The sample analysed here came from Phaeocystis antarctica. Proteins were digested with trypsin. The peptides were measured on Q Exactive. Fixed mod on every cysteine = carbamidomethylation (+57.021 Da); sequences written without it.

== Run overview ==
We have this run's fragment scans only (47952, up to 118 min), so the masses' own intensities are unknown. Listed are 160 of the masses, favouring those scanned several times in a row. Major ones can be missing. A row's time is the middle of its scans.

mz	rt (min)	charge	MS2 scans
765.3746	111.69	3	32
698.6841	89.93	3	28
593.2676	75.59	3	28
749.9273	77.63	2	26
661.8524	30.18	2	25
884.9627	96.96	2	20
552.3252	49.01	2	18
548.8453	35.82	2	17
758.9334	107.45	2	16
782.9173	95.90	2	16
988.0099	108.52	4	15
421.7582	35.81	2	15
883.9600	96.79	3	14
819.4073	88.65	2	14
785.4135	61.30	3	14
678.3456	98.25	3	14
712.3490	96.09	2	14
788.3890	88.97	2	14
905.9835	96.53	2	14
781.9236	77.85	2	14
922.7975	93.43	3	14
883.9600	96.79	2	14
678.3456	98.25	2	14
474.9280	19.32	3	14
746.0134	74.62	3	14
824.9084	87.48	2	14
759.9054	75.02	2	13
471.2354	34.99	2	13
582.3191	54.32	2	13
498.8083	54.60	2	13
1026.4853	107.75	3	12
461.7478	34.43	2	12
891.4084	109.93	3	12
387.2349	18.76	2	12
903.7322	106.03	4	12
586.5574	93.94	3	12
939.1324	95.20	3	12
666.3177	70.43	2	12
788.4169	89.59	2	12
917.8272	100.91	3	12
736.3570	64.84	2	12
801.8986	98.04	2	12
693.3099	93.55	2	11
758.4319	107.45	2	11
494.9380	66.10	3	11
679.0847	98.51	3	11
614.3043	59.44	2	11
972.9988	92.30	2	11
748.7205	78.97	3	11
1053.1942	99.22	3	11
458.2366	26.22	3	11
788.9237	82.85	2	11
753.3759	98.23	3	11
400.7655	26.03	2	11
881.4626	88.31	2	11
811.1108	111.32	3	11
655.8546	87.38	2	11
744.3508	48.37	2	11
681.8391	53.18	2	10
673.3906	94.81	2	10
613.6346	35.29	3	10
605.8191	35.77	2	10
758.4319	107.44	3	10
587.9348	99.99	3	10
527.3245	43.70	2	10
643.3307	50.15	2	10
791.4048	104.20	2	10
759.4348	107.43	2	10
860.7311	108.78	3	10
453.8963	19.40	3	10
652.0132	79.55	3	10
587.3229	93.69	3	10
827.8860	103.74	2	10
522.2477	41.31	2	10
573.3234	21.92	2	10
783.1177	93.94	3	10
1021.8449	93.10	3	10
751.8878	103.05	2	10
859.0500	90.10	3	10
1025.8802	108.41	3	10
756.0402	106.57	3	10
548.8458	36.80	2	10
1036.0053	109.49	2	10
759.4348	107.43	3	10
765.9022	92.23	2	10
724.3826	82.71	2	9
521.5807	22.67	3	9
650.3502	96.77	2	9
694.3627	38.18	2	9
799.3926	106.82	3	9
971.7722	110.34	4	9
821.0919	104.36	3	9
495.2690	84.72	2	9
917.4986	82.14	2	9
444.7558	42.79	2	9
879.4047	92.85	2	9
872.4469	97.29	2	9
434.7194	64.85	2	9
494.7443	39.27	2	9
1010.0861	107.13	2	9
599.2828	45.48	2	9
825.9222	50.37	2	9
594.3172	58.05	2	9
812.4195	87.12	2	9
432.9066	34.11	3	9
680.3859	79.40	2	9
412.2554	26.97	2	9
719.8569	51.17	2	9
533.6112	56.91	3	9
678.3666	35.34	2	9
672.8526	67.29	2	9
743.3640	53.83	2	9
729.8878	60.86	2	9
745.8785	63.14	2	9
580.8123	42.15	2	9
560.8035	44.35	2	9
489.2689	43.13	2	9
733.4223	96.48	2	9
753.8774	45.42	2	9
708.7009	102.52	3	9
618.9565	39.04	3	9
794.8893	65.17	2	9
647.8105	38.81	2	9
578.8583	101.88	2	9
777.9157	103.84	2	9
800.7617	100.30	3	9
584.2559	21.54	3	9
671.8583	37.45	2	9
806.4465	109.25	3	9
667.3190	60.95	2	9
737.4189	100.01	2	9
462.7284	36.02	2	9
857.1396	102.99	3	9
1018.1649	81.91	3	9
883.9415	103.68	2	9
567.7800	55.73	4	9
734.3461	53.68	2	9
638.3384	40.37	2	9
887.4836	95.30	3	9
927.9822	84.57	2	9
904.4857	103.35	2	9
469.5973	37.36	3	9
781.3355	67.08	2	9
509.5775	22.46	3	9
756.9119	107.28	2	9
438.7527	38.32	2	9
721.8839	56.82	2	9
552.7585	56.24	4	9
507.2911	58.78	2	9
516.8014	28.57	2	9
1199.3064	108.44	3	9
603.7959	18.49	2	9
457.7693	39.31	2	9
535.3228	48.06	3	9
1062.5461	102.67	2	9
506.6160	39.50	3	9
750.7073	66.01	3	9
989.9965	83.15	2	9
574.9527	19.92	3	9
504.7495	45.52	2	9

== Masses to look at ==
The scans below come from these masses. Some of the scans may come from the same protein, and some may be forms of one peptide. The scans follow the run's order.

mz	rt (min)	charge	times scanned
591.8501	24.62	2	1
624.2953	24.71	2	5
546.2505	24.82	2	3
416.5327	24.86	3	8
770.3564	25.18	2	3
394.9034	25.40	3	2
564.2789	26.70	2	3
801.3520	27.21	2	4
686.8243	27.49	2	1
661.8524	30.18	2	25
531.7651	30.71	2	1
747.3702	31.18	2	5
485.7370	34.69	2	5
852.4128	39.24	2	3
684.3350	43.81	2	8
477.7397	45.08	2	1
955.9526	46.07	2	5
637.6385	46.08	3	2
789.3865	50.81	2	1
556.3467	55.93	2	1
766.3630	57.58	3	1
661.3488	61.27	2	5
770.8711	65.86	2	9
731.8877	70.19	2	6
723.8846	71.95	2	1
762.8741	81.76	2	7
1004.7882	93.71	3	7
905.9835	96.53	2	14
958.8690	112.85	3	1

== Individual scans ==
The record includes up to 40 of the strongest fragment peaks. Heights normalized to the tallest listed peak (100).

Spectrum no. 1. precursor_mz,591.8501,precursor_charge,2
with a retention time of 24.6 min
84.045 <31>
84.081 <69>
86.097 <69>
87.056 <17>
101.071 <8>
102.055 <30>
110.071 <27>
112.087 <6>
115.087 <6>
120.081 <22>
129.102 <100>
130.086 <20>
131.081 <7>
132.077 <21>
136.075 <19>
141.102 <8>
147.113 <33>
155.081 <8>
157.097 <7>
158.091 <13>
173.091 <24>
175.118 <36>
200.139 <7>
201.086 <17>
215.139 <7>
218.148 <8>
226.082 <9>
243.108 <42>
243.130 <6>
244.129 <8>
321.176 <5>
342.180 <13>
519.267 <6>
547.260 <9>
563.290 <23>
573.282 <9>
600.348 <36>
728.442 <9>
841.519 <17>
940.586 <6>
Peak identities: {"175.118": "y1 +R", "600.348": "y5", "728.442": "y6 +K", "841.519": "y7 +L", "940.586": "y8 +V", "243.108": "b2 +NQ", "342.180": "b3 +V", "158.091": "y1-NH3", "226.082": "b2-NH3", "87.056": "a1", "84.045": "imm Q-NH3", "84.081": "imm K-NH3", "86.097": "imm L/I", "101.071": "imm Q", "112.087": "imm R-NH3"}
Plausible peptides: {"NQVLKPIQSR": "very strong"}

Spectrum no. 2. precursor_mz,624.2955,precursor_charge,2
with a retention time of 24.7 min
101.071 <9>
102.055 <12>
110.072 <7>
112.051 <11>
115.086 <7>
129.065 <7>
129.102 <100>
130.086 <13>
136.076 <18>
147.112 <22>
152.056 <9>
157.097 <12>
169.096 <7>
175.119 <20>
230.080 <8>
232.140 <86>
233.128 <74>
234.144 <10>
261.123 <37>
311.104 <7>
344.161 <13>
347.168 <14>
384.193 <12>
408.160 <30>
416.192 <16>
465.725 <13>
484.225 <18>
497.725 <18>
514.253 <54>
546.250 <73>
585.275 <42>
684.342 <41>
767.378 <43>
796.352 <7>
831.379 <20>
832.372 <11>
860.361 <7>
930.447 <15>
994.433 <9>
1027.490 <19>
Peak identities: {"175.119": "y1 +R", "232.140": "y2 +G", "347.168": "y3 +D", "484.225": "y4 +H", "585.275": "y5 +T", "684.342": "y6 +V", "831.379": "y7 +M(ox)", "416.192": "y7 2+", "994.433": "y8 +Y", "497.725": "y8 2+", "546.250": "y9 2+ +P", "157.097": "b2 +GV", "767.378": "y7-CH4SO", "384.193": "y7-CH4SO 2+", "930.447": "y8-CH4SO", "465.725": "y8-CH4SO 2+", "1027.490": "y9-CH4SO", "514.253": "y9-CH4SO 2+", "129.102": "a2", "233.128": "int PY-CO", "261.123": "int PY", "311.104": "int YM(ox)", "408.160": "int PYM(ox)", "110.072": "imm H", "136.076": "imm Y"}
Plausible peptides: {"GVPYM(ox)VTHDGR": "very strong"}

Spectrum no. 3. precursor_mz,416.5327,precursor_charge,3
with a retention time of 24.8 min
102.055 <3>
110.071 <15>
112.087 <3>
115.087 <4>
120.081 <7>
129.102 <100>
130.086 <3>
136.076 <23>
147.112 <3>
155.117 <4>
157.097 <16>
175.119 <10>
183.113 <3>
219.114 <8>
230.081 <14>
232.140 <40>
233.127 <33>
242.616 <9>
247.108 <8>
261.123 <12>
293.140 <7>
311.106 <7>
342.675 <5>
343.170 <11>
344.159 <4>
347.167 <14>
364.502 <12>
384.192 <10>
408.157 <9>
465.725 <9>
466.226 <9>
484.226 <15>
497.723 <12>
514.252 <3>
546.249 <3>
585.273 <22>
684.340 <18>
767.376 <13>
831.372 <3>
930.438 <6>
Same neutral mass as scan 2, at another charge and at about the same time. The peaks in common include that scan's y2, y3, y4, y5, y6, y7, y8 2+ and y9 2+.
Peak identities: {"175.119": "y1 +R", "232.140": "y2 +G", "347.167": "y3 +D", "484.226": "y4 +H", "242.616": "y4 2+", "585.273": "y5 +T", "293.140": "y5 2+", "684.340": "y6 +V", "342.675": "y6 2+", "831.372": "y7 +M(ox)", "497.723": "y8 2+ +Y", "546.249": "y9 2+ +P", "364.502": "y9 3+", "157.097": "b2 +GV", "767.376": "y7-CH4SO", "930.438": "y8-CH4SO", "465.725": "y8-CH4SO 2+", "514.252": "y9-CH4SO 2+", "129.102": "a2", "233.127": "int PY-CO", "261.123": "int PY", "311.106": "int YM(ox)", "408.157": "int PYM(ox)", "110.071": "imm H", "112.087": "imm R-NH3", "136.076": "imm Y", "466.226": "y8-CH4SO 2+ isotope"}
Plausible peptides: {"GVPYM(ox)VTHDGR": "very strong"}

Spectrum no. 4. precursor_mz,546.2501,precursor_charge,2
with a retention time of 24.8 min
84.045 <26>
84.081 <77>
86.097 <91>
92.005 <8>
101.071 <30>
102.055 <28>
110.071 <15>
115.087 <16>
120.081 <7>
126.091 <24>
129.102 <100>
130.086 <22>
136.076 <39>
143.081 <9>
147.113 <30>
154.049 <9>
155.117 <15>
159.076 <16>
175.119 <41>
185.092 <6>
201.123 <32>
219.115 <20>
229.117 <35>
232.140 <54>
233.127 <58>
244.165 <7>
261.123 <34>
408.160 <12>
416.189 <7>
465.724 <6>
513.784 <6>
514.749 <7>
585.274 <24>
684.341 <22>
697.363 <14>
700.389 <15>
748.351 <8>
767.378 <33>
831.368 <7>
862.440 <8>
Against scan 3, this peptide measures about 156.09 Da lighter. Shared peaks include scan 3's y1, y2, y5 and y6.
Peak identities: {"175.119": "y1 +R", "232.140": "y2 +G", "585.274": "y5 +THD", "684.341": "y6 +V", "416.189": "y7 2+ +M(ox)", "261.123": "b2 +PY", "408.160": "b3 +M(ox)", "767.378": "y7-CH4SO", "233.127": "a2", "110.071": "imm H", "136.076": "imm Y"}
Plausible peptides: {"PYM(ox)VTHDGR": "very strong"}

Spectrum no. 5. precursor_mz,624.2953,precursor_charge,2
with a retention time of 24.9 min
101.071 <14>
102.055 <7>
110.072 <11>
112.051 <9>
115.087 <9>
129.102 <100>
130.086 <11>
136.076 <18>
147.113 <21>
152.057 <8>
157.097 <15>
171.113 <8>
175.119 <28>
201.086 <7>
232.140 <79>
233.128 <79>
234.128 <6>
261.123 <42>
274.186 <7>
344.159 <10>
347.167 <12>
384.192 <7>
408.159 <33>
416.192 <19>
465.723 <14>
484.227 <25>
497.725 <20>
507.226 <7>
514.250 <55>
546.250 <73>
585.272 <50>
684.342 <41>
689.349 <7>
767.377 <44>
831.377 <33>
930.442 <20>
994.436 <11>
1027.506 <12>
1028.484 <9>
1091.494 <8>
The same neutral mass as scan 3, at another charge and at about the same time. The peaks in common include that scan's y2, y3, y4, y5, y6, y7, y8 2+ and y9 2+.
Peak identities: {"175.119": "y1 +R", "232.140": "y2 +G", "347.167": "y3 +D", "484.227": "y4 +H", "585.272": "y5 +T", "684.342": "y6 +V", "831.377": "y7 +M(ox)", "416.192": "y7 2+", "994.436": "y8 +Y", "497.725": "y8 2+", "1091.494": "y9 +P", "546.250": "y9 2+", "157.097": "b2 +GV", "767.377": "y7-CH4SO", "384.192": "y7-CH4SO 2+", "930.442": "y8-CH4SO", "465.723": "y8-CH4SO 2+", "514.250": "y9-CH4SO 2+", "129.102": "a2", "233.128": "int PY-CO", "261.123": "int PY", "408.159": "int PYM(ox)", "507.226": "int VPYM(ox)", "110.072": "imm H", "136.076": "imm Y"}
Plausible peptides: {"GVPYM(ox)VTHDGR": "very strong"}

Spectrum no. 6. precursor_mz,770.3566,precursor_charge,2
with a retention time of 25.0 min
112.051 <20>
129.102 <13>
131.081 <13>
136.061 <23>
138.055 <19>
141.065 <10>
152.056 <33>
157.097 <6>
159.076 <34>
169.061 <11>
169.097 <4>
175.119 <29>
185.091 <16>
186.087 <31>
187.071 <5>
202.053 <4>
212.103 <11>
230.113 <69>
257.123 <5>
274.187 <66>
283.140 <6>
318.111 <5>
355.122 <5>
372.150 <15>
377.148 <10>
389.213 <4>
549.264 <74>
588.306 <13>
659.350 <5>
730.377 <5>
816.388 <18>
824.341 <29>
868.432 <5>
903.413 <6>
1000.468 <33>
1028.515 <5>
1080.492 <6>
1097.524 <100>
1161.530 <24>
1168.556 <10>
Peak identities: {"175.119": "y1 +R", "274.187": "y2 +V", "389.213": "y3 +D", "816.388": "y7", "903.413": "y8 +S", "1000.468": "y9 +P", "1097.524": "y10 +P", "549.264": "y10 2+", "1168.556": "y11 +A", "186.087": "b2 +AN", "257.123": "b3 +A", "372.150": "b4 +D", "1080.492": "y10-NH3", "169.061": "b2-NH3", "355.122": "b4-NH3", "157.097": "int PS-CO", "159.076": "int AD-CO", "169.097": "int AP", "185.091": "int PS", "187.071": "int AD", "212.103": "int PN"}
Plausible peptides: {"ANADAPPSPNTDDVR": "very strong"}

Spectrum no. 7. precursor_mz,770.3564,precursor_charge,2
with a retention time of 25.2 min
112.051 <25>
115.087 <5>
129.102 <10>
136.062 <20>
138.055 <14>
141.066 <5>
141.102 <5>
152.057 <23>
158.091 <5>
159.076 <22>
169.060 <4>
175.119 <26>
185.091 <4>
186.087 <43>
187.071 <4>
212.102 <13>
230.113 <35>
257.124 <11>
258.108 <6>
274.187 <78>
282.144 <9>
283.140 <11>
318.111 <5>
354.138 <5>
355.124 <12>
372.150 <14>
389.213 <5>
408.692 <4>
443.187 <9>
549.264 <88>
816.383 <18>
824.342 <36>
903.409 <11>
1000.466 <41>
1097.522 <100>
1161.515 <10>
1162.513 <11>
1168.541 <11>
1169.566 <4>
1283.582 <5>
The same precursor as scan 6 and at about the same time. Recurring here: that scan's y1, y2, y3, y7, y8, y9, y10 and y10 2+.
Peak identities: {"175.119": "y1 +R", "274.187": "y2 +V", "389.213": "y3 +D", "816.383": "y7", "408.692": "y7 2+", "903.409": "y8 +S", "1000.466": "y9 +P", "1097.522": "y10 +P", "549.264": "y10 2+", "1283.582": "y12 +DA", "186.087": "b2 +AN", "257.124": "b3 +A", "372.150": "b4 +D", "443.187": "b5 +A", "169.060": "b2-NH3", "354.138": "b4-H2O", "355.124": "b4-NH3", "158.091": "a2", "159.076": "int AD-CO", "185.091": "int PS", "187.071": "int AD", "212.102": "int PN", "258.108": "int ADA", "282.144": "int PPS"}
Plausible peptides: {"ANADAPPSPNTDDVR": "very strong"}

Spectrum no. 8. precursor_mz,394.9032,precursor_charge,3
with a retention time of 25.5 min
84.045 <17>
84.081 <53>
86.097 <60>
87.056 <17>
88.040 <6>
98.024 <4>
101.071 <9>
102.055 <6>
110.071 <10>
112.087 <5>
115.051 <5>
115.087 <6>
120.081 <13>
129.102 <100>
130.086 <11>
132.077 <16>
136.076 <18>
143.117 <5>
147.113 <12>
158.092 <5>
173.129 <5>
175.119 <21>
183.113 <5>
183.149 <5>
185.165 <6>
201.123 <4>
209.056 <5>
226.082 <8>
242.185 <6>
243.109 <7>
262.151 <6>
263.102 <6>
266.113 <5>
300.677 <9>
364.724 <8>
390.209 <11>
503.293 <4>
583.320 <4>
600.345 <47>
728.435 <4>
The same neutral mass as scan 1, in a different charge state. Shared peaks include that scan's b2, y1, y5 and y6.
Peak identities: {"175.119": "y1 +R", "262.151": "y2 +S", "390.209": "y3 +Q", "503.293": "y4 +I", "600.345": "y5 +P", "300.677": "y5 2+", "728.435": "y6 +K", "364.724": "y6 2+", "243.109": "b2 +NQ", "158.092": "y1-NH3", "583.320": "y5-NH3", "226.082": "b2-NH3", "87.056": "a1", "84.045": "imm Q-NH3", "84.081": "imm K-NH3", "86.097": "imm L/I", "101.071": "imm Q", "112.087": "imm R-NH3"}
Plausible peptides: {"NQVLKPIQSR": "very strong"}

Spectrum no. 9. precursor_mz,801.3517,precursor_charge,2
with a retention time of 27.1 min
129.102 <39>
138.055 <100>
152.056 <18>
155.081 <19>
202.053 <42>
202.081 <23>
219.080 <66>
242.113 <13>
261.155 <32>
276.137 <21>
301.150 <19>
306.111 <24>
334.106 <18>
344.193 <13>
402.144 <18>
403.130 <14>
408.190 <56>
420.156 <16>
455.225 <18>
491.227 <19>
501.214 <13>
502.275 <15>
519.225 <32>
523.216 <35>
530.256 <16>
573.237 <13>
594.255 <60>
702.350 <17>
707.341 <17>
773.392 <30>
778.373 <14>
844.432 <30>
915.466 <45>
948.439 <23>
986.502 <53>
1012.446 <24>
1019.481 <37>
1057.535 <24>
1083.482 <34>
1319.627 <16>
Peak identities: {"261.155": "y2 +KN", "1012.446": "y9", "1083.482": "y10 +A", "219.080": "b2 +AM(ox)", "306.111": "b3 +S", "420.156": "b4 +N", "519.225": "b5 +V", "155.081": "b2-CH4SO", "242.113": "b3-CH4SO", "402.144": "b4-H2O", "403.130": "b4-NH3", "455.225": "b5-CH4SO", "501.214": "b5-H2O", "573.237": "b6-NH3", "491.227": "a5", "301.150": "int SNV"}
Plausible peptides: {"AM(ox)SNVASM(diox)AIADMKN": "very weak", "AM(ox)SNVASMAIADM(diox)KN": "very weak"}
Positional isomers that this scan does not fully resolve.

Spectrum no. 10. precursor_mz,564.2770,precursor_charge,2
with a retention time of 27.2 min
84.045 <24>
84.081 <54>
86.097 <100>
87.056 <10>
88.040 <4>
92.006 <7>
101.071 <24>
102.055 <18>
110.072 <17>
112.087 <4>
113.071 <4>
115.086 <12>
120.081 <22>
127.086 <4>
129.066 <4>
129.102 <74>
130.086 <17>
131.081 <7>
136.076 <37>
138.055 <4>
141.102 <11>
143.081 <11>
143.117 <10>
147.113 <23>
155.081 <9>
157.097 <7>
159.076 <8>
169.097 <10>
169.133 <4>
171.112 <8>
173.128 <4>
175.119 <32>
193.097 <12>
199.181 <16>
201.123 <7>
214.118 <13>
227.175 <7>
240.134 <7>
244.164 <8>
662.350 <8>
Peak identities: none
Plausible peptides: none found

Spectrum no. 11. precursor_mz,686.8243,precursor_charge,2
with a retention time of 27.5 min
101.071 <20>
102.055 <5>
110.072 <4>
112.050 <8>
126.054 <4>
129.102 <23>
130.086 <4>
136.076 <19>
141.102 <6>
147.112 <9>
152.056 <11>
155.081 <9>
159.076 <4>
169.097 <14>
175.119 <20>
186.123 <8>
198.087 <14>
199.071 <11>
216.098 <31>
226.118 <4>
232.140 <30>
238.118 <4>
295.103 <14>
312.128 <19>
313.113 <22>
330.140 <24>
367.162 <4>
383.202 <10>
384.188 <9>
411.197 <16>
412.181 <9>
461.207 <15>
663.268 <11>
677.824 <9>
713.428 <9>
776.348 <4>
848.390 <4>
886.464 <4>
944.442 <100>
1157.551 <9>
Peak identities: {"175.119": "y1 +R", "232.140": "y2 +G", "461.207": "y4 +ND", "663.268": "y6 +SD", "776.348": "y7 +L", "944.442": "y9 +PA", "1157.551": "y11 +NV", "216.098": "b2 +QS", "330.140": "b3 +N", "198.087": "b2-H2O", "199.071": "b2-NH3", "312.128": "b3-H2O", "313.113": "b3-NH3", "411.197": "b4-H2O", "412.181": "b4-NH3", "101.071": "a1", "677.824": "precursor-H2O 2+", "141.102": "int PA-CO", "169.097": "int PA"}
Plausible peptides: {"QSNVPALSDNDGR": "very strong"}

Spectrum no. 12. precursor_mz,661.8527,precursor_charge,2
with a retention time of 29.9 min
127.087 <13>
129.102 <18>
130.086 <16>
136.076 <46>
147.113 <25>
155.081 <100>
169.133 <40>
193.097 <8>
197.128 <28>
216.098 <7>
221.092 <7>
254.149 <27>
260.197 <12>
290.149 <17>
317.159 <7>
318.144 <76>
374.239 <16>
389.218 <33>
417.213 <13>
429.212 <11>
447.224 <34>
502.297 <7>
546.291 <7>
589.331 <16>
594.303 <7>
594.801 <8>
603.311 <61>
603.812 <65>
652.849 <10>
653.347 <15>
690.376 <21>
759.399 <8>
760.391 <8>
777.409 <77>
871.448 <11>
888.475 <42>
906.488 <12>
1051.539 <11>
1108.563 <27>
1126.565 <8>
Peak identities: {"147.113": "y1 +K", "777.409": "y9", "447.224": "b4", "546.291": "b5 +V", "888.475": "b9", "129.102": "y1-H2O", "130.086": "y1-NH3", "417.213": "y5-H2O", "759.399": "y9-H2O", "760.391": "y9-NH3", "429.212": "b4-H2O", "652.849": "precursor-H2O 2+", "653.347": "precursor-NH3 2+"}
Plausible peptides: {"MTLTVVVGSSGSGK": "weak"}

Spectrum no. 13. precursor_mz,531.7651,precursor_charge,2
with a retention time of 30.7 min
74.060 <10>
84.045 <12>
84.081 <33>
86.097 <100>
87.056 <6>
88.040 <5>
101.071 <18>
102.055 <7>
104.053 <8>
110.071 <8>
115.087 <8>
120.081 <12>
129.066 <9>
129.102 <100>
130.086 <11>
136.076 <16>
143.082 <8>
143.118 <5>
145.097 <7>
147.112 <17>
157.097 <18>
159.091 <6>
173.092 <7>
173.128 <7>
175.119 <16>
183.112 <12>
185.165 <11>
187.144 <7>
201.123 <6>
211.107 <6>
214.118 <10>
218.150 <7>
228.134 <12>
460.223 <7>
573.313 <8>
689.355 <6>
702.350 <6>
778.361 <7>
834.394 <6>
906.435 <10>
Peak identities: {"147.112": "y1 +K", "218.150": "y2 +A", "906.435": "y9", "157.097": "b2 +GV", "214.118": "b3 +G", "130.086": "y1-NH3", "201.123": "y2-NH3", "129.102": "a2", "228.134": "int VGA", "74.060": "imm T", "84.081": "imm K-NH3", "88.040": "imm D", "159.091": "imm W"}
Plausible peptides: {"GVGADTTGWAK": "very strong"}

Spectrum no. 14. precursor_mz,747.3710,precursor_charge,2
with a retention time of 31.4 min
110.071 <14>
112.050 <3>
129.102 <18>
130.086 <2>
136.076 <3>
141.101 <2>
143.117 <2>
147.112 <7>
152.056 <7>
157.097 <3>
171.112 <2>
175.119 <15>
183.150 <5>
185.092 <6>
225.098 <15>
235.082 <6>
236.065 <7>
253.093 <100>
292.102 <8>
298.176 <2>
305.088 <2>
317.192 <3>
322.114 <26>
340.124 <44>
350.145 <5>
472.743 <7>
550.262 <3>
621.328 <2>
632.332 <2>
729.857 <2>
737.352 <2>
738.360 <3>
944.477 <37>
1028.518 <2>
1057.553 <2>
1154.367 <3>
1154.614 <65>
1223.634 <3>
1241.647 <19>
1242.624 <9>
Peak identities: none
Plausible peptides: unassigned

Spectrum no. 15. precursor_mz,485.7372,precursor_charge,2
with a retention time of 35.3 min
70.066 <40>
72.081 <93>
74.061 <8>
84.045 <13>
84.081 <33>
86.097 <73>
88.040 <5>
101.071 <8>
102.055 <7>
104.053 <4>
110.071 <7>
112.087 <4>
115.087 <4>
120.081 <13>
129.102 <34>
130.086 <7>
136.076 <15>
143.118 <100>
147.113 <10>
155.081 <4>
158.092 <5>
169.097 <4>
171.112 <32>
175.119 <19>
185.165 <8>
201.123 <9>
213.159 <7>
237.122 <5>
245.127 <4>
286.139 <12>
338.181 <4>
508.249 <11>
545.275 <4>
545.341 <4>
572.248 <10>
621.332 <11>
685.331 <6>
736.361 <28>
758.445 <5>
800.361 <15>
Peak identities: {"175.119": "y1 +R", "338.181": "y2 +Y", "572.248": "y4 +SM(ox)", "685.331": "y5 +L", "800.361": "y6 +D", "171.112": "b2 +AV", "286.139": "b3 +D", "158.092": "y1-NH3", "508.249": "y4-CH4SO", "621.332": "y5-CH4SO", "736.361": "y6-CH4SO", "143.118": "a2", "201.123": "int LS", "72.081": "imm V", "86.097": "imm L/I", "88.040": "imm D", "104.053": "imm M", "112.087": "imm R-NH3", "136.076": "imm Y"}
Plausible peptides: {"AVDLSM(ox)YR": "very strong"}

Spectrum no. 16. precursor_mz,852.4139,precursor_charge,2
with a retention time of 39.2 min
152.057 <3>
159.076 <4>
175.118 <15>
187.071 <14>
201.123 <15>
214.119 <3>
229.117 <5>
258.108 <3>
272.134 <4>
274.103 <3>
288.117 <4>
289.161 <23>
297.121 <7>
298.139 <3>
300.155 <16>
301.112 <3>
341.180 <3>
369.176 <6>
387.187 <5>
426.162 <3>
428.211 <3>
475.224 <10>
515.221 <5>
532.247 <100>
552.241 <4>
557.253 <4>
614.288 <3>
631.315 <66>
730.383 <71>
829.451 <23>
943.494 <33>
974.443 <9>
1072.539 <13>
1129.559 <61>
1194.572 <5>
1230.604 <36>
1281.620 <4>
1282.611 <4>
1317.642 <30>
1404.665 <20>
Peak identities: {"175.118": "y1 +R", "289.161": "y2 +N", "475.224": "y4 +GE", "532.247": "y5 +G", "631.315": "y6 +V", "730.383": "y7 +V", "829.451": "y8 +V", "943.494": "y9 +N", "1072.539": "y10 +E", "1129.559": "y11 +G", "1230.604": "y12 +T", "1317.642": "y13 +S", "1404.665": "y14 +S", "187.071": "b2 +AD", "300.155": "b3 +L", "387.187": "b4 +S", "974.443": "b10", "272.134": "y2-NH3", "515.221": "y5-NH3", "369.176": "b4-H2O", "557.253": "b6-H2O", "159.076": "a2", "201.123": "int LS", "214.119": "int NV", "229.117": "int DL", "288.117": "int TGE", "301.112": "int GEN"}
Plausible peptides: {"ADLSSTGENVVVGGENR": "very strong"}

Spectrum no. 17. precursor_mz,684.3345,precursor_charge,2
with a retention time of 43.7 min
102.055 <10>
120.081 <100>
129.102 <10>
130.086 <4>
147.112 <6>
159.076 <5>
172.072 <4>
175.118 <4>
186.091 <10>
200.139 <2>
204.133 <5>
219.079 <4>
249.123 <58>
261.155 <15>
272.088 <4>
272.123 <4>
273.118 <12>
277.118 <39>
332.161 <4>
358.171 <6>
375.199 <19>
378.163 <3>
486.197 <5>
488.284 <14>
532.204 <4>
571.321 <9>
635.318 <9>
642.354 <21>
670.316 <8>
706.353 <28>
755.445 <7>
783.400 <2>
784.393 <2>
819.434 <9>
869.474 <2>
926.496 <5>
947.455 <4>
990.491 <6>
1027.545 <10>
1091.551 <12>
Peak identities: {"147.112": "y1 +K", "204.133": "y2 +G", "261.155": "y3 +G", "375.199": "y4 +N", "488.284": "y5 +I", "635.318": "y6 +M(ox)", "706.353": "y7 +A", "819.434": "y8 +L", "990.491": "y10 +GN", "1091.551": "y11 +T", "277.118": "b2 +FE", "378.163": "b3 +T", "129.102": "y1-H2O", "130.086": "y1-NH3", "358.171": "y4-NH3", "571.321": "y6-CH4SO", "642.354": "y7-CH4SO", "1027.545": "y11-CH4SO", "532.204": "b5-NH3", "249.123": "a2", "159.076": "int TG", "172.072": "int GN", "219.079": "int AM(ox)", "273.118": "int TGN", "332.161": "int LAM(ox)", "102.055": "imm E", "120.081": "imm F"}
Plausible peptides: {"FETGNLAM(ox)INGGK": "very strong"}

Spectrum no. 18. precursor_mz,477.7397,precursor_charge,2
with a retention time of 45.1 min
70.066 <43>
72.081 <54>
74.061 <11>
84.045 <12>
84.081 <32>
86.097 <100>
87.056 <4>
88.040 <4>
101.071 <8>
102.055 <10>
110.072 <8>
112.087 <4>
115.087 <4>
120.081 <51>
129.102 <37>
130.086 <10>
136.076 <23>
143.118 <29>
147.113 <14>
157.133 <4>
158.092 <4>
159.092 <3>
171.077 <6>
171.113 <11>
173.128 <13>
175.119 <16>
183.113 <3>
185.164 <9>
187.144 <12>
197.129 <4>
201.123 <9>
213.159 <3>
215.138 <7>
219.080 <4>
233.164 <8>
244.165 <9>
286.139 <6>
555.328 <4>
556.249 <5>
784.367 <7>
Compared with scan 15, this peptide measures about 15.99 Da lighter. Recurring here: scan 15's b2, b3 and y1. Moved by the same mass: scan 15's y4 to 556.249, y6 to 784.367.
Peak identities: {"175.119": "y1 +R", "556.249": "y4 +SMY", "784.367": "y6 +DL", "171.113": "b2 +AV", "286.139": "b3 +D", "158.092": "y1-NH3", "143.118": "a2", "173.128": "int LS-CO", "183.113": "int LS-H2O", "201.123": "int LS", "219.080": "int SM", "72.081": "imm V", "86.097": "imm L/I", "88.040": "imm D", "112.087": "imm R-NH3", "136.076": "imm Y"}
Plausible peptides: {"AVDLSMYR": "strong"}

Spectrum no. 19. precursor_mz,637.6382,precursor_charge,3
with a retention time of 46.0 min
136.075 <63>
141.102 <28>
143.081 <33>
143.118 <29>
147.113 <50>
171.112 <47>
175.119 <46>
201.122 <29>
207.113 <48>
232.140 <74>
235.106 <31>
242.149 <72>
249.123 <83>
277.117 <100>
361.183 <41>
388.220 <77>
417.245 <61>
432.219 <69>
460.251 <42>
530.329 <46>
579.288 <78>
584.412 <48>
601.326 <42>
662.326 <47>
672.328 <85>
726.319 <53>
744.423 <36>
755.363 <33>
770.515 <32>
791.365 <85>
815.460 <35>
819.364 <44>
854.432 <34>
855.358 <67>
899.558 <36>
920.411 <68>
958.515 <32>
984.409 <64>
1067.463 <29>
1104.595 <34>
Peak identities: {"147.113": "y1 +K", "417.245": "y4 +AAQ", "530.329": "y5 +I", "744.423": "y7 +DV", "815.460": "y8 +A", "235.106": "b2 +AY", "207.113": "a2", "136.075": "imm Y"}
Plausible peptides: {"AYTTGDGDVSEADVIAAQK": "strong"}
Apparently also in the isolation window: AAFEEM(ox)FAEGR (2+, m/z 637.28): b2 143.081, y1 175.119, y2 232.140, y3 361.183, y4 432.219, y5 579.288, y6 726.319, y8 984.409

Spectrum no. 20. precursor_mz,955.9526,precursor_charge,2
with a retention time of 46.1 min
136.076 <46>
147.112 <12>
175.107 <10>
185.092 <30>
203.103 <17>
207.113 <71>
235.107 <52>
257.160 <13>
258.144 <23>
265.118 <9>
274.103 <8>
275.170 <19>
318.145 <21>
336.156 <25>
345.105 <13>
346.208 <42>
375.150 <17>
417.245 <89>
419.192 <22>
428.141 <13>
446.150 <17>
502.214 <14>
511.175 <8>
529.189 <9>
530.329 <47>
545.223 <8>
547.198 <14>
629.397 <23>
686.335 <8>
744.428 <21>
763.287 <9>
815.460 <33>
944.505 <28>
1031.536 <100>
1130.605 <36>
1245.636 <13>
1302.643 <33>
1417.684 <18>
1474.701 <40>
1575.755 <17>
The same neutral mass as scan 19, in a different charge state and at about the same time. The peaks in common include that scan's b2, y1, y4, y5, y7 and y8.
Peak identities: {"147.112": "y1 +K", "275.170": "y2 +Q", "346.208": "y3 +A", "417.245": "y4 +A", "530.329": "y5 +I", "629.397": "y6 +V", "744.428": "y7 +D", "815.460": "y8 +A", "944.505": "y9 +E", "1031.536": "y10 +S", "1130.605": "y11 +V", "1245.636": "y12 +D", "1302.643": "y13 +G", "1417.684": "y14 +D", "1474.701": "y15 +G", "1575.755": "y16 +T", "235.107": "b2 +AY", "336.156": "b3 +T", "257.160": "y2-H2O", "258.144": "y2-NH3", "318.145": "b3-H2O", "419.192": "b4-H2O", "763.287": "b8-H2O", "207.113": "a2", "175.107": "int TT-CO", "185.092": "int TT-H2O", "203.103": "int TT", "265.118": "int YT", "274.103": "int TGD", "345.105": "int GDGD", "375.150": "int TTGD", "136.076": "imm Y"}
Plausible peptides: {"AYTTGDGDVSEADVIAAQK": "very strong"}

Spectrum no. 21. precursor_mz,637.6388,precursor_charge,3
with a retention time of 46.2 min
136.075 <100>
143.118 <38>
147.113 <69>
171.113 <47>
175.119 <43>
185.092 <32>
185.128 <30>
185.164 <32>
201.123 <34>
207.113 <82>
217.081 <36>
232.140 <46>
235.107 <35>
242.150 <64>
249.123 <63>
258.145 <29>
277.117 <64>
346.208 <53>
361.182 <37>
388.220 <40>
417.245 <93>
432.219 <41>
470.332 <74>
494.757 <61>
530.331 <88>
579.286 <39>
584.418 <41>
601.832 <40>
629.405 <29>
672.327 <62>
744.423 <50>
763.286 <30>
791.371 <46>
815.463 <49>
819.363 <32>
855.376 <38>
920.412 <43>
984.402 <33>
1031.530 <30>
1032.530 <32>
Same precursor as scan 19 and at about the same time. Shared peaks include scan 19's b2, y1, y4, y5, y7 and y8.
Peak identities: {"147.113": "y1 +K", "346.208": "y3 +AQ", "417.245": "y4 +A", "530.331": "y5 +I", "744.423": "y7 +DV", "815.463": "y8 +A", "1031.530": "y10 +SE", "235.107": "b2 +AY", "258.145": "y2-NH3", "763.286": "b8-H2O", "207.113": "a2", "136.075": "imm Y", "1032.530": "y10 isotope"}
Plausible peptides: {"AYTTGDGDVSEADVIAAQK": "very strong"}
Apparently also in the isolation window: AAFEEM(ox)FAEGR (2+, m/z 637.28): y1 175.119, y2 232.140, y3 361.182, y4 432.219, y5 579.286, y8 984.402

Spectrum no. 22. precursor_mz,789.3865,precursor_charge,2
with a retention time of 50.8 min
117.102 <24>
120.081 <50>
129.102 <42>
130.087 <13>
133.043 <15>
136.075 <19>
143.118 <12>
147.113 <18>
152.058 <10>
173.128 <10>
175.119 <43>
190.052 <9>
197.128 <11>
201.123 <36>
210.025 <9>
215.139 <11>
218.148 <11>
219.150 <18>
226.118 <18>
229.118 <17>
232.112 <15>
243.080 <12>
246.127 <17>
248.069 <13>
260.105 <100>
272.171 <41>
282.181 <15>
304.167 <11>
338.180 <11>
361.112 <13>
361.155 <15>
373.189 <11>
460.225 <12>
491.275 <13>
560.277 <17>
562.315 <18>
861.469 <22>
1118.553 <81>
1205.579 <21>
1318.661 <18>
Peak identities: {"147.113": "y1 +K", "491.275": "y5", "562.315": "y6 +A", "861.469": "y9 +EAV", "1118.553": "y11 +PC", "1205.579": "y12 +S", "1318.661": "y13 +L", "260.105": "b2 +VC", "373.189": "b3 +L", "460.225": "b4 +S", "129.102": "y1-H2O", "130.087": "y1-NH3", "232.112": "a2", "361.155": "int CLS", "133.043": "imm C(cam)"}
Plausible peptides: {"VCLSPCEAVASSAVK": "very strong"}

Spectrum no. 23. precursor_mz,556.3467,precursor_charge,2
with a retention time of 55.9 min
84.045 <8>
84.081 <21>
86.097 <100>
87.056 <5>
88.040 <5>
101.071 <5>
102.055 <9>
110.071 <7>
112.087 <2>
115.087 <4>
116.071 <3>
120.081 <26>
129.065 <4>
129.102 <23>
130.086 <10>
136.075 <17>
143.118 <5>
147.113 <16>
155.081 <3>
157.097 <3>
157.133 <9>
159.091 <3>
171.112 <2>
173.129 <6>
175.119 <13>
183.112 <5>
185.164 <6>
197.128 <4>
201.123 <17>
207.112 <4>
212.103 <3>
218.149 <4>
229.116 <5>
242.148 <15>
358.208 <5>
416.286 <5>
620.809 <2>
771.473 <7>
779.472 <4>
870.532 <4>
Peak identities: {"147.113": "y1 +K", "416.286": "y4 +GLV", "771.473": "y9", "870.532": "y10 +V", "129.065": "b2 +GA", "242.148": "b3 +I", "129.102": "y1-H2O", "130.086": "y1-NH3", "101.071": "a2", "143.118": "int AV-CO", "157.097": "int VG", "171.112": "int AV", "84.081": "imm K-NH3", "86.097": "imm L/I"}
Plausible peptides: {"GAIVGGAAVGLVK": "strong"}

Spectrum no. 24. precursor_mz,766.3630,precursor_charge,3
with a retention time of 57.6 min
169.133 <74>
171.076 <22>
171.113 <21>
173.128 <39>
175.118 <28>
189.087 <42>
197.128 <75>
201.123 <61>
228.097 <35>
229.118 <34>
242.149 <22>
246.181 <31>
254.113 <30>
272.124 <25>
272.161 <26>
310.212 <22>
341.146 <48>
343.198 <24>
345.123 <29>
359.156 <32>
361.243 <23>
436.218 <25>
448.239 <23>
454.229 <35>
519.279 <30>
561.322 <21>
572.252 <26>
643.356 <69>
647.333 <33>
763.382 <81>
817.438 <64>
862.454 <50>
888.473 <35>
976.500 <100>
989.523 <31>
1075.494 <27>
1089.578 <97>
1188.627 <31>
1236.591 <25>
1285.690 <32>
Peak identities: {"246.181": "y2 +VK", "448.239": "y4 +SD", "519.279": "y5 +A", "647.333": "y6 +Q", "817.438": "y8 +GI", "888.473": "y9 +A", "989.523": "y10 +T", "1236.591": "y12 +SC", "189.087": "b2 +ST", "343.198": "y3-H2O", "171.076": "b2-H2O", "272.124": "b3-H2O", "359.156": "b4-H2O", "242.149": "int AGI", "345.123": "int PSC", "572.252": "int PSCLN"}
Plausible peptides: {"STTSLPSCLNSCTAGIQASDVK": "strong"}
Apparently also in the isolation window: SSAPVLNVSDAETLK (2+, m/z 765.90): y3 361.243, y5 561.322, y7 763.382, y8 862.454, y10 1089.578, y12 1285.690

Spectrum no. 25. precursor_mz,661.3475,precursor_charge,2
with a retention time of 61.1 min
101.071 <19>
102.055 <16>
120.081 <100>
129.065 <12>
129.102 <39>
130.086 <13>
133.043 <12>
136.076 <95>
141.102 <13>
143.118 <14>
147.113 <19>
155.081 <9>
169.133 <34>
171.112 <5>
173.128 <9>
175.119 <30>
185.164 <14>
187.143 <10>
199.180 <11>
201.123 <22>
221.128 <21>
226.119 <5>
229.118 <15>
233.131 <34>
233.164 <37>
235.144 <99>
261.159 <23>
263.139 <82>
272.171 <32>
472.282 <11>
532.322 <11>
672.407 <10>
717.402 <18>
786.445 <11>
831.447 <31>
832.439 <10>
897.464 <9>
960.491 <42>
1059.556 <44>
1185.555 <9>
Peak identities: {"175.119": "y1 +R", "272.171": "y2 +P", "472.282": "y4 +TV", "672.407": "y6 +SL", "786.445": "y7 +N", "171.112": "b2 +LG", "143.118": "a2", "120.081": "imm F"}
Plausible peptides: {"LGFAM(ox)NSLTVPR": "very strong"}

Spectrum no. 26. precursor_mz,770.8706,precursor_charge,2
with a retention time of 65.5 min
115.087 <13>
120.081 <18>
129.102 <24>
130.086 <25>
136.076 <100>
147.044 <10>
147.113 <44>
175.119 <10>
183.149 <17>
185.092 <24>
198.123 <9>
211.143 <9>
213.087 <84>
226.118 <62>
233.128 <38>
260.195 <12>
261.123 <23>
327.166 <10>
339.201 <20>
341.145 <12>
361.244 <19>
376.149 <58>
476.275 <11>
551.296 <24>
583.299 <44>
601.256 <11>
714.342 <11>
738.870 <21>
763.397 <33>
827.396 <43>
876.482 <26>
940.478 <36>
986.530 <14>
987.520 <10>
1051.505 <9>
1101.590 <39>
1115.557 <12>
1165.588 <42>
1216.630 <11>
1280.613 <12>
Peak identities: {"147.113": "y1 +K", "260.195": "y2 +I", "361.244": "y3 +T", "476.275": "y4 +D", "827.396": "y7 +GFM(ox)", "940.478": "y8 +L", "1165.588": "y10 +PQ", "583.299": "y10 2+", "1280.613": "y11 +D", "261.123": "b2 +YP", "376.149": "b3 +D", "601.256": "b5 +PQ", "714.342": "b6 +L", "129.102": "y1-H2O", "130.086": "y1-NH3", "763.397": "y7-CH4SO", "876.482": "y8-CH4SO", "1051.505": "y9-NH3", "1101.590": "y10-CH4SO", "551.296": "y10-CH4SO 2+", "233.128": "a2", "738.870": "precursor-CH4SO 2+", "185.092": "int PD-CO", "198.123": "int PQ-CO", "213.087": "int PD", "226.118": "int PQ", "339.201": "int PQL", "341.145": "int DPQ", "120.081": "imm F", "136.076": "imm Y"}
Plausible peptides: {"YPDPQLGFM(ox)DTIK": "very strong"}

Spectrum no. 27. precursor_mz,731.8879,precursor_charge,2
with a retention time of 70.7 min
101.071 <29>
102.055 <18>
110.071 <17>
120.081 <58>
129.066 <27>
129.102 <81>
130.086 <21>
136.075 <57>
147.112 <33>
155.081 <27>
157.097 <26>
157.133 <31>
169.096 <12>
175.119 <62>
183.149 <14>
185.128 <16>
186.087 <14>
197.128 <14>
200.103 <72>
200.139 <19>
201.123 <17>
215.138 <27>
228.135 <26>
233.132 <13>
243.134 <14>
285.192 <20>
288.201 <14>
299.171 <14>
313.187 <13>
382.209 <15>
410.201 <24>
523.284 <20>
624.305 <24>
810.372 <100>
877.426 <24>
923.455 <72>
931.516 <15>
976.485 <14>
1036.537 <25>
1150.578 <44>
Peak identities: {"175.119": "y1 +R", "624.305": "y5", "810.372": "y7 +GE", "923.455": "y8 +L", "1036.537": "y9 +L", "1150.578": "y10 +N", "129.066": "b2 +GA", "200.103": "b3 +A", "313.187": "b4 +I", "410.201": "b5-NH3", "523.284": "b6-NH3", "101.071": "a2", "285.192": "a4", "157.133": "int AI-CO", "185.128": "int AI", "200.139": "int IN-CO", "228.135": "int IN", "299.171": "int AIN", "102.055": "imm E", "136.075": "imm Y"}
Plausible peptides: {"GAAINLLGEAYQSR": "very strong"}

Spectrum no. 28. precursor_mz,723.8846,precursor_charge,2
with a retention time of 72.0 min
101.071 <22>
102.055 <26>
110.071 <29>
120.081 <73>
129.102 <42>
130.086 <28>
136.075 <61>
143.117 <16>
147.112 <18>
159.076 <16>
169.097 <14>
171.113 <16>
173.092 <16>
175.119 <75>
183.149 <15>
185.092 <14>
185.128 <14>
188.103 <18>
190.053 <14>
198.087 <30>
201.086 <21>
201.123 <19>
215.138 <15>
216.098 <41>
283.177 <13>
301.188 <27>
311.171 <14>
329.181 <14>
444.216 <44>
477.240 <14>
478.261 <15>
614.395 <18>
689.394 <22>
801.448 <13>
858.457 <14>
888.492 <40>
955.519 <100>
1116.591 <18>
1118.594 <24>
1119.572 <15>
Peak identities: {"175.119": "y1 +R", "614.395": "y6", "858.457": "y8 +ED", "955.519": "y9 +P", "478.261": "y9 2+", "1118.594": "y10 +Y", "159.076": "b2 +GT", "216.098": "b3 +G", "329.181": "b4 +L", "198.087": "b3-H2O", "311.171": "b4-H2O", "188.103": "a3", "301.188": "a4", "143.117": "int GL-CO", "171.113": "int GL", "185.128": "int AI", "102.055": "imm E", "136.075": "imm Y"}
Plausible peptides: {"GTGLYPEDAILAAR": "very strong"}

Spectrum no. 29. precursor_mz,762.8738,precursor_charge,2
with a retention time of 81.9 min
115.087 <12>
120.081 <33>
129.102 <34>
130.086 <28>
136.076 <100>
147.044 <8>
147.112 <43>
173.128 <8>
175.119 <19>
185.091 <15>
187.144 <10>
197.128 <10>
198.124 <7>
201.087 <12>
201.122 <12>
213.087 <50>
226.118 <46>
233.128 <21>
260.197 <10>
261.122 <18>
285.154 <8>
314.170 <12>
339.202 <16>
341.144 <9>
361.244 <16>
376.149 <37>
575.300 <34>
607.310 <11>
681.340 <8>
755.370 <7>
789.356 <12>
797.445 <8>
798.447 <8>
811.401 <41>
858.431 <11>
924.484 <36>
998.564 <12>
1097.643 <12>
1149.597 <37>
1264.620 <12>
Relative to scan 26, the neutral mass is about 15.99 Da lighter. The peaks in common include that scan's b2, b3, y1, y2 and y3. Shifted by that mass, divided by the ion's charge: that scan's y7 to 811.401, y8 to 924.484, y10 to 1149.597, y10 2+ to 575.300, y11 to 1264.620.
Peak identities: {"147.112": "y1 +K", "260.197": "y2 +I", "361.244": "y3 +T", "607.310": "y5 +MD", "811.401": "y7 +GF", "924.484": "y8 +L", "1149.597": "y10 +PQ", "575.300": "y10 2+", "1264.620": "y11 +D", "681.340": "y12 2+ +P", "261.122": "b2 +YP", "376.149": "b3 +D", "129.102": "y1-H2O", "130.086": "y1-NH3", "233.128": "a2", "185.091": "int PD-CO", "198.124": "int PQ-CO", "213.087": "int PD", "226.118": "int PQ", "339.202": "int PQL", "341.144": "int DPQ", "120.081": "imm F", "136.076": "imm Y"}
Plausible peptides: {"YPDPQLGFMDTIK": "very strong"}

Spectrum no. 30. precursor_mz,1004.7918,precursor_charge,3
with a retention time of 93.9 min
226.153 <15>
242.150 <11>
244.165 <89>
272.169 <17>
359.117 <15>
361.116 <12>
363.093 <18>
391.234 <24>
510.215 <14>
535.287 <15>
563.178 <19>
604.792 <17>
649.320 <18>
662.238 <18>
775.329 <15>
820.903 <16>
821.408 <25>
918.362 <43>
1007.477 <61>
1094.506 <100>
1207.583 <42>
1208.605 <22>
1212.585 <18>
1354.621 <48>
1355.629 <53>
Peak identities: {"244.165": "y2 +PK", "391.234": "y3 +F", "535.287": "y5 +GS", "649.320": "y6 +N", "821.408": "y8 +TA", "1007.477": "y10 +GE", "1094.506": "y11 +S", "1207.583": "y12 +L", "1354.621": "y13 +M(ox)", "361.116": "b3 +AEC", "563.178": "b5 +SD", "662.238": "b6 +V", "918.362": "b9 +ANA", "226.153": "y2-H2O", "359.117": "int DGAD", "363.093": "int CSD", "1355.629": "y13 isotope"}
Plausible peptides: {"AECSDVANAVLDGADAVM(ox)LSGETANGSFPK": "strong"}

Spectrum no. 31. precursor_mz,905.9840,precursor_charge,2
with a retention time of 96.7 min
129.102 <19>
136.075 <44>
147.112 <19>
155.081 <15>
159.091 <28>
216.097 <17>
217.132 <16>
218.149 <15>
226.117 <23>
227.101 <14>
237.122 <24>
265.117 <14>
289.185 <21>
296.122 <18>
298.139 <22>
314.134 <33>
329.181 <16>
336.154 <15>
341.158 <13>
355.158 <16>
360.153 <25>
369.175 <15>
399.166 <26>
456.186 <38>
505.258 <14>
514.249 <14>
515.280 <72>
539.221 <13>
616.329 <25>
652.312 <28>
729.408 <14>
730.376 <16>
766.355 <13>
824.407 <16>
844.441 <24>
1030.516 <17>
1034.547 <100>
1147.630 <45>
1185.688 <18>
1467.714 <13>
Peak identities: {"147.112": "y1 +K", "218.149": "y2 +A", "505.258": "y5 +EAS", "824.407": "y8 +TAF", "1034.547": "y10 +PI", "1147.630": "y11 +L", "336.154": "b3 +TAY", "129.102": "y1-H2O", "155.081": "b2-H2O", "329.181": "int TNI", "136.075": "imm Y"}
Plausible peptides: {"TAYTNILPITAFEASAK": "strong"}

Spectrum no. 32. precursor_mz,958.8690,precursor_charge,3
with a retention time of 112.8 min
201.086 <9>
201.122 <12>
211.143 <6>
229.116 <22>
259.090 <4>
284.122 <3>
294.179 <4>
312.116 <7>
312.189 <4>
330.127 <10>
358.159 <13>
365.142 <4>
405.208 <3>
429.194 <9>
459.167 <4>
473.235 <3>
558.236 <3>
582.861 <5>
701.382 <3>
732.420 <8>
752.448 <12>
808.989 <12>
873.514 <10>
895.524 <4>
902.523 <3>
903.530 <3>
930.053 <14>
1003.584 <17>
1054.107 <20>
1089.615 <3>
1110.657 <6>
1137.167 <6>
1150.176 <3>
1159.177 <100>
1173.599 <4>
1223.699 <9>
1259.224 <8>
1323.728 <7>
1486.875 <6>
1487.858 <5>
Peak identities: {"895.524": "y8", "582.861": "y10 2+ +LR", "752.448": "y13 2+ +PLE", "808.989": "y14 2+ +L", "873.514": "y15 2+ +E", "930.053": "y16 2+ +L", "1003.584": "y17 2+ +F", "1054.107": "y18 2+ +T", "1110.657": "y19 2+ +L", "1159.177": "y20 2+ +P", "1223.699": "y21 2+ +E", "1259.224": "y22 2+ +A", "1323.728": "y23 2+ +E", "229.116": "b2 +VE", "358.159": "b3 +E", "429.194": "b4 +A", "558.236": "b5 +E", "1486.875": "y13-NH3", "1150.176": "y20-H2O 2+", "201.122": "a2", "201.086": "int EA", "211.143": "int PL", "259.090": "int EE", "294.179": "int PLT-H2O", "312.116": "int EEA-H2O", "312.189": "int PLT", "330.127": "int EEA", "459.167": "int EEAE", "701.382": "int PLTFLE"}
Plausible peptides: {"VEEAEPLTFLELPLELRPAIQLTPR": "very strong"}

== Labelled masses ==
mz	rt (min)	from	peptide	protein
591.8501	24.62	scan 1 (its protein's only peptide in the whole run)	NQVLKPIQSR	atp4 (rests on one peptide)
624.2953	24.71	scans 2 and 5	GVPYM(ox)VTHDGR	40S ribosomal protein S4 (A0A7S0F2Y9)
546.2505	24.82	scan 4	PYM(ox)VTHDGR	40S ribosomal protein S4 (A0A7S0F2Y9)
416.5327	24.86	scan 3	GVPYM(ox)VTHDGR	40S ribosomal protein S4 (A0A7S0F2Y9)
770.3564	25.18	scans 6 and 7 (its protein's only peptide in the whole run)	ANADAPPSPNTDDVR	Uncharacterized protein (A0A7S0HYB6) (rests on one peptide)
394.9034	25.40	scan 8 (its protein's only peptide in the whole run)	NQVLKPIQSR	atp4 (rests on one peptide)
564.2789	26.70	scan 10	unknown	-
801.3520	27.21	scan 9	AM(ox)SNVASM(diox)AIADMKN (only a guess)	Mg-protoporphyrin IX chelatase (A0A7S0EX97), if the peptide is right
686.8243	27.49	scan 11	QSNVPALSDNDGR	UTP-monosaccharide-1-phosphate uridylyltransferase (A0A7S0I373)
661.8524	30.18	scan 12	MTLTVVVGSSGSGK (only a guess)	ABC transporter domain-containing protein (A0A7S0HU08), if the peptide is right
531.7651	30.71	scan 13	GVGADTTGWAK	Uncharacterized protein (A0A7S0HEA5)
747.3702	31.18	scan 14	unknown	-
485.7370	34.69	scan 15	AVDLSM(ox)YR	Tr-type G domain-containing protein (A0A7S0E1V7)
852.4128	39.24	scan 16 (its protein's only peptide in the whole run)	ADLSSTGENVVVGGENR	Uncharacterized protein (A0A7S0NGJ7) (rests on one peptide)
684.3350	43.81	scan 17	FETGNLAM(ox)INGGK	40S ribosomal protein S4 (A0A7S0F2Y9)
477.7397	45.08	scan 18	AVDLSMYR	Tr-type G domain-containing protein (A0A7S0E1V7)
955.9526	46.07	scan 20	AYTTGDGDVSEADVIAAQK	Uncharacterized protein (A0A7S0DZB1)
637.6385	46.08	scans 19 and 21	AYTTGDGDVSEADVIAAQK	Uncharacterized protein (A0A7S0DZB1)
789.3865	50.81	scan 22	VCLSPCEAVASSAVK	Pyruvate kinase (A0A7S0EFE3)
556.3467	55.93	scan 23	GAIVGGAAVGLVK	Uncharacterized protein (A0A7S0DZB1)
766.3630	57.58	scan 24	STTSLPSCLNSCTAGIQASDVK	Uncharacterized protein (A0A7S0HEA5)
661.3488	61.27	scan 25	LGFAM(ox)NSLTVPR	UTP-monosaccharide-1-phosphate uridylyltransferase (A0A7S0I373)
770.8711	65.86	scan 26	YPDPQLGFM(ox)DTIK	40S ribosomal protein S4 (A0A7S0F2Y9)
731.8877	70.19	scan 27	GAAINLLGEAYQSR	Mg-protoporphyrin IX chelatase (A0A7S0EX97)
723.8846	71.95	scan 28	GTGLYPEDAILAAR	GST N-terminal domain-containing protein (A0A7S0HRT5)
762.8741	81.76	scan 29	YPDPQLGFMDTIK	40S ribosomal protein S4 (A0A7S0F2Y9)
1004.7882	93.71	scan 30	AECSDVANAVLDGADAVM(ox)LSGETANGSFPK	Pyruvate kinase (A0A7S0EFE3)
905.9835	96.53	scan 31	TAYTNILPITAFEASAK	Pyruvate kinase (A0A7S0EFE3)
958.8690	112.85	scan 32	VEEAEPLTFLELPLELRPAIQLTPR	UTP-monosaccharide-1-phosphate uridylyltransferase (A0A7S0I373)

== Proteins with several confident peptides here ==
- Scans 2, 3, 4, 5, 17, 26 and 29: 4 peptides of 40S ribosomal protein S4 (PANT1444_LOCUS15742, A0A7S0F2Y9). These scans cover residues 145-155, 159-171 and 185-197 of its 269 residues.
- Scans 11, 25 and 32: 3 peptides of UTP-monosaccharide-1-phosphate uridylyltransferase (PANT1444_LOCUS20004, A0A7S0I373). These scans cover residues 274-286, 352-363 and 536-560 of its 685 residues.
- Scans 13 and 24: 2 peptides of Uncharacterized protein (PANT1444_LOCUS2734, A0A7S0HEA5). These scans cover residues 190-200 and 519-540 of its 680 residues.
- Scans 19, 20, 21 and 23: 2 peptides of Uncharacterized protein (PANT1444_LOCUS1864, A0A7S0DZB1). These scans cover residues 33-45 and 54-72 of its 182 residues.
- Scans 22, 30 and 31: 3 peptides of Pyruvate kinase (PANT1444_LOCUS8040, A0A7S0EFE3). These scans cover residues 299-328, 368-382 and 495-511 of its 519 residues.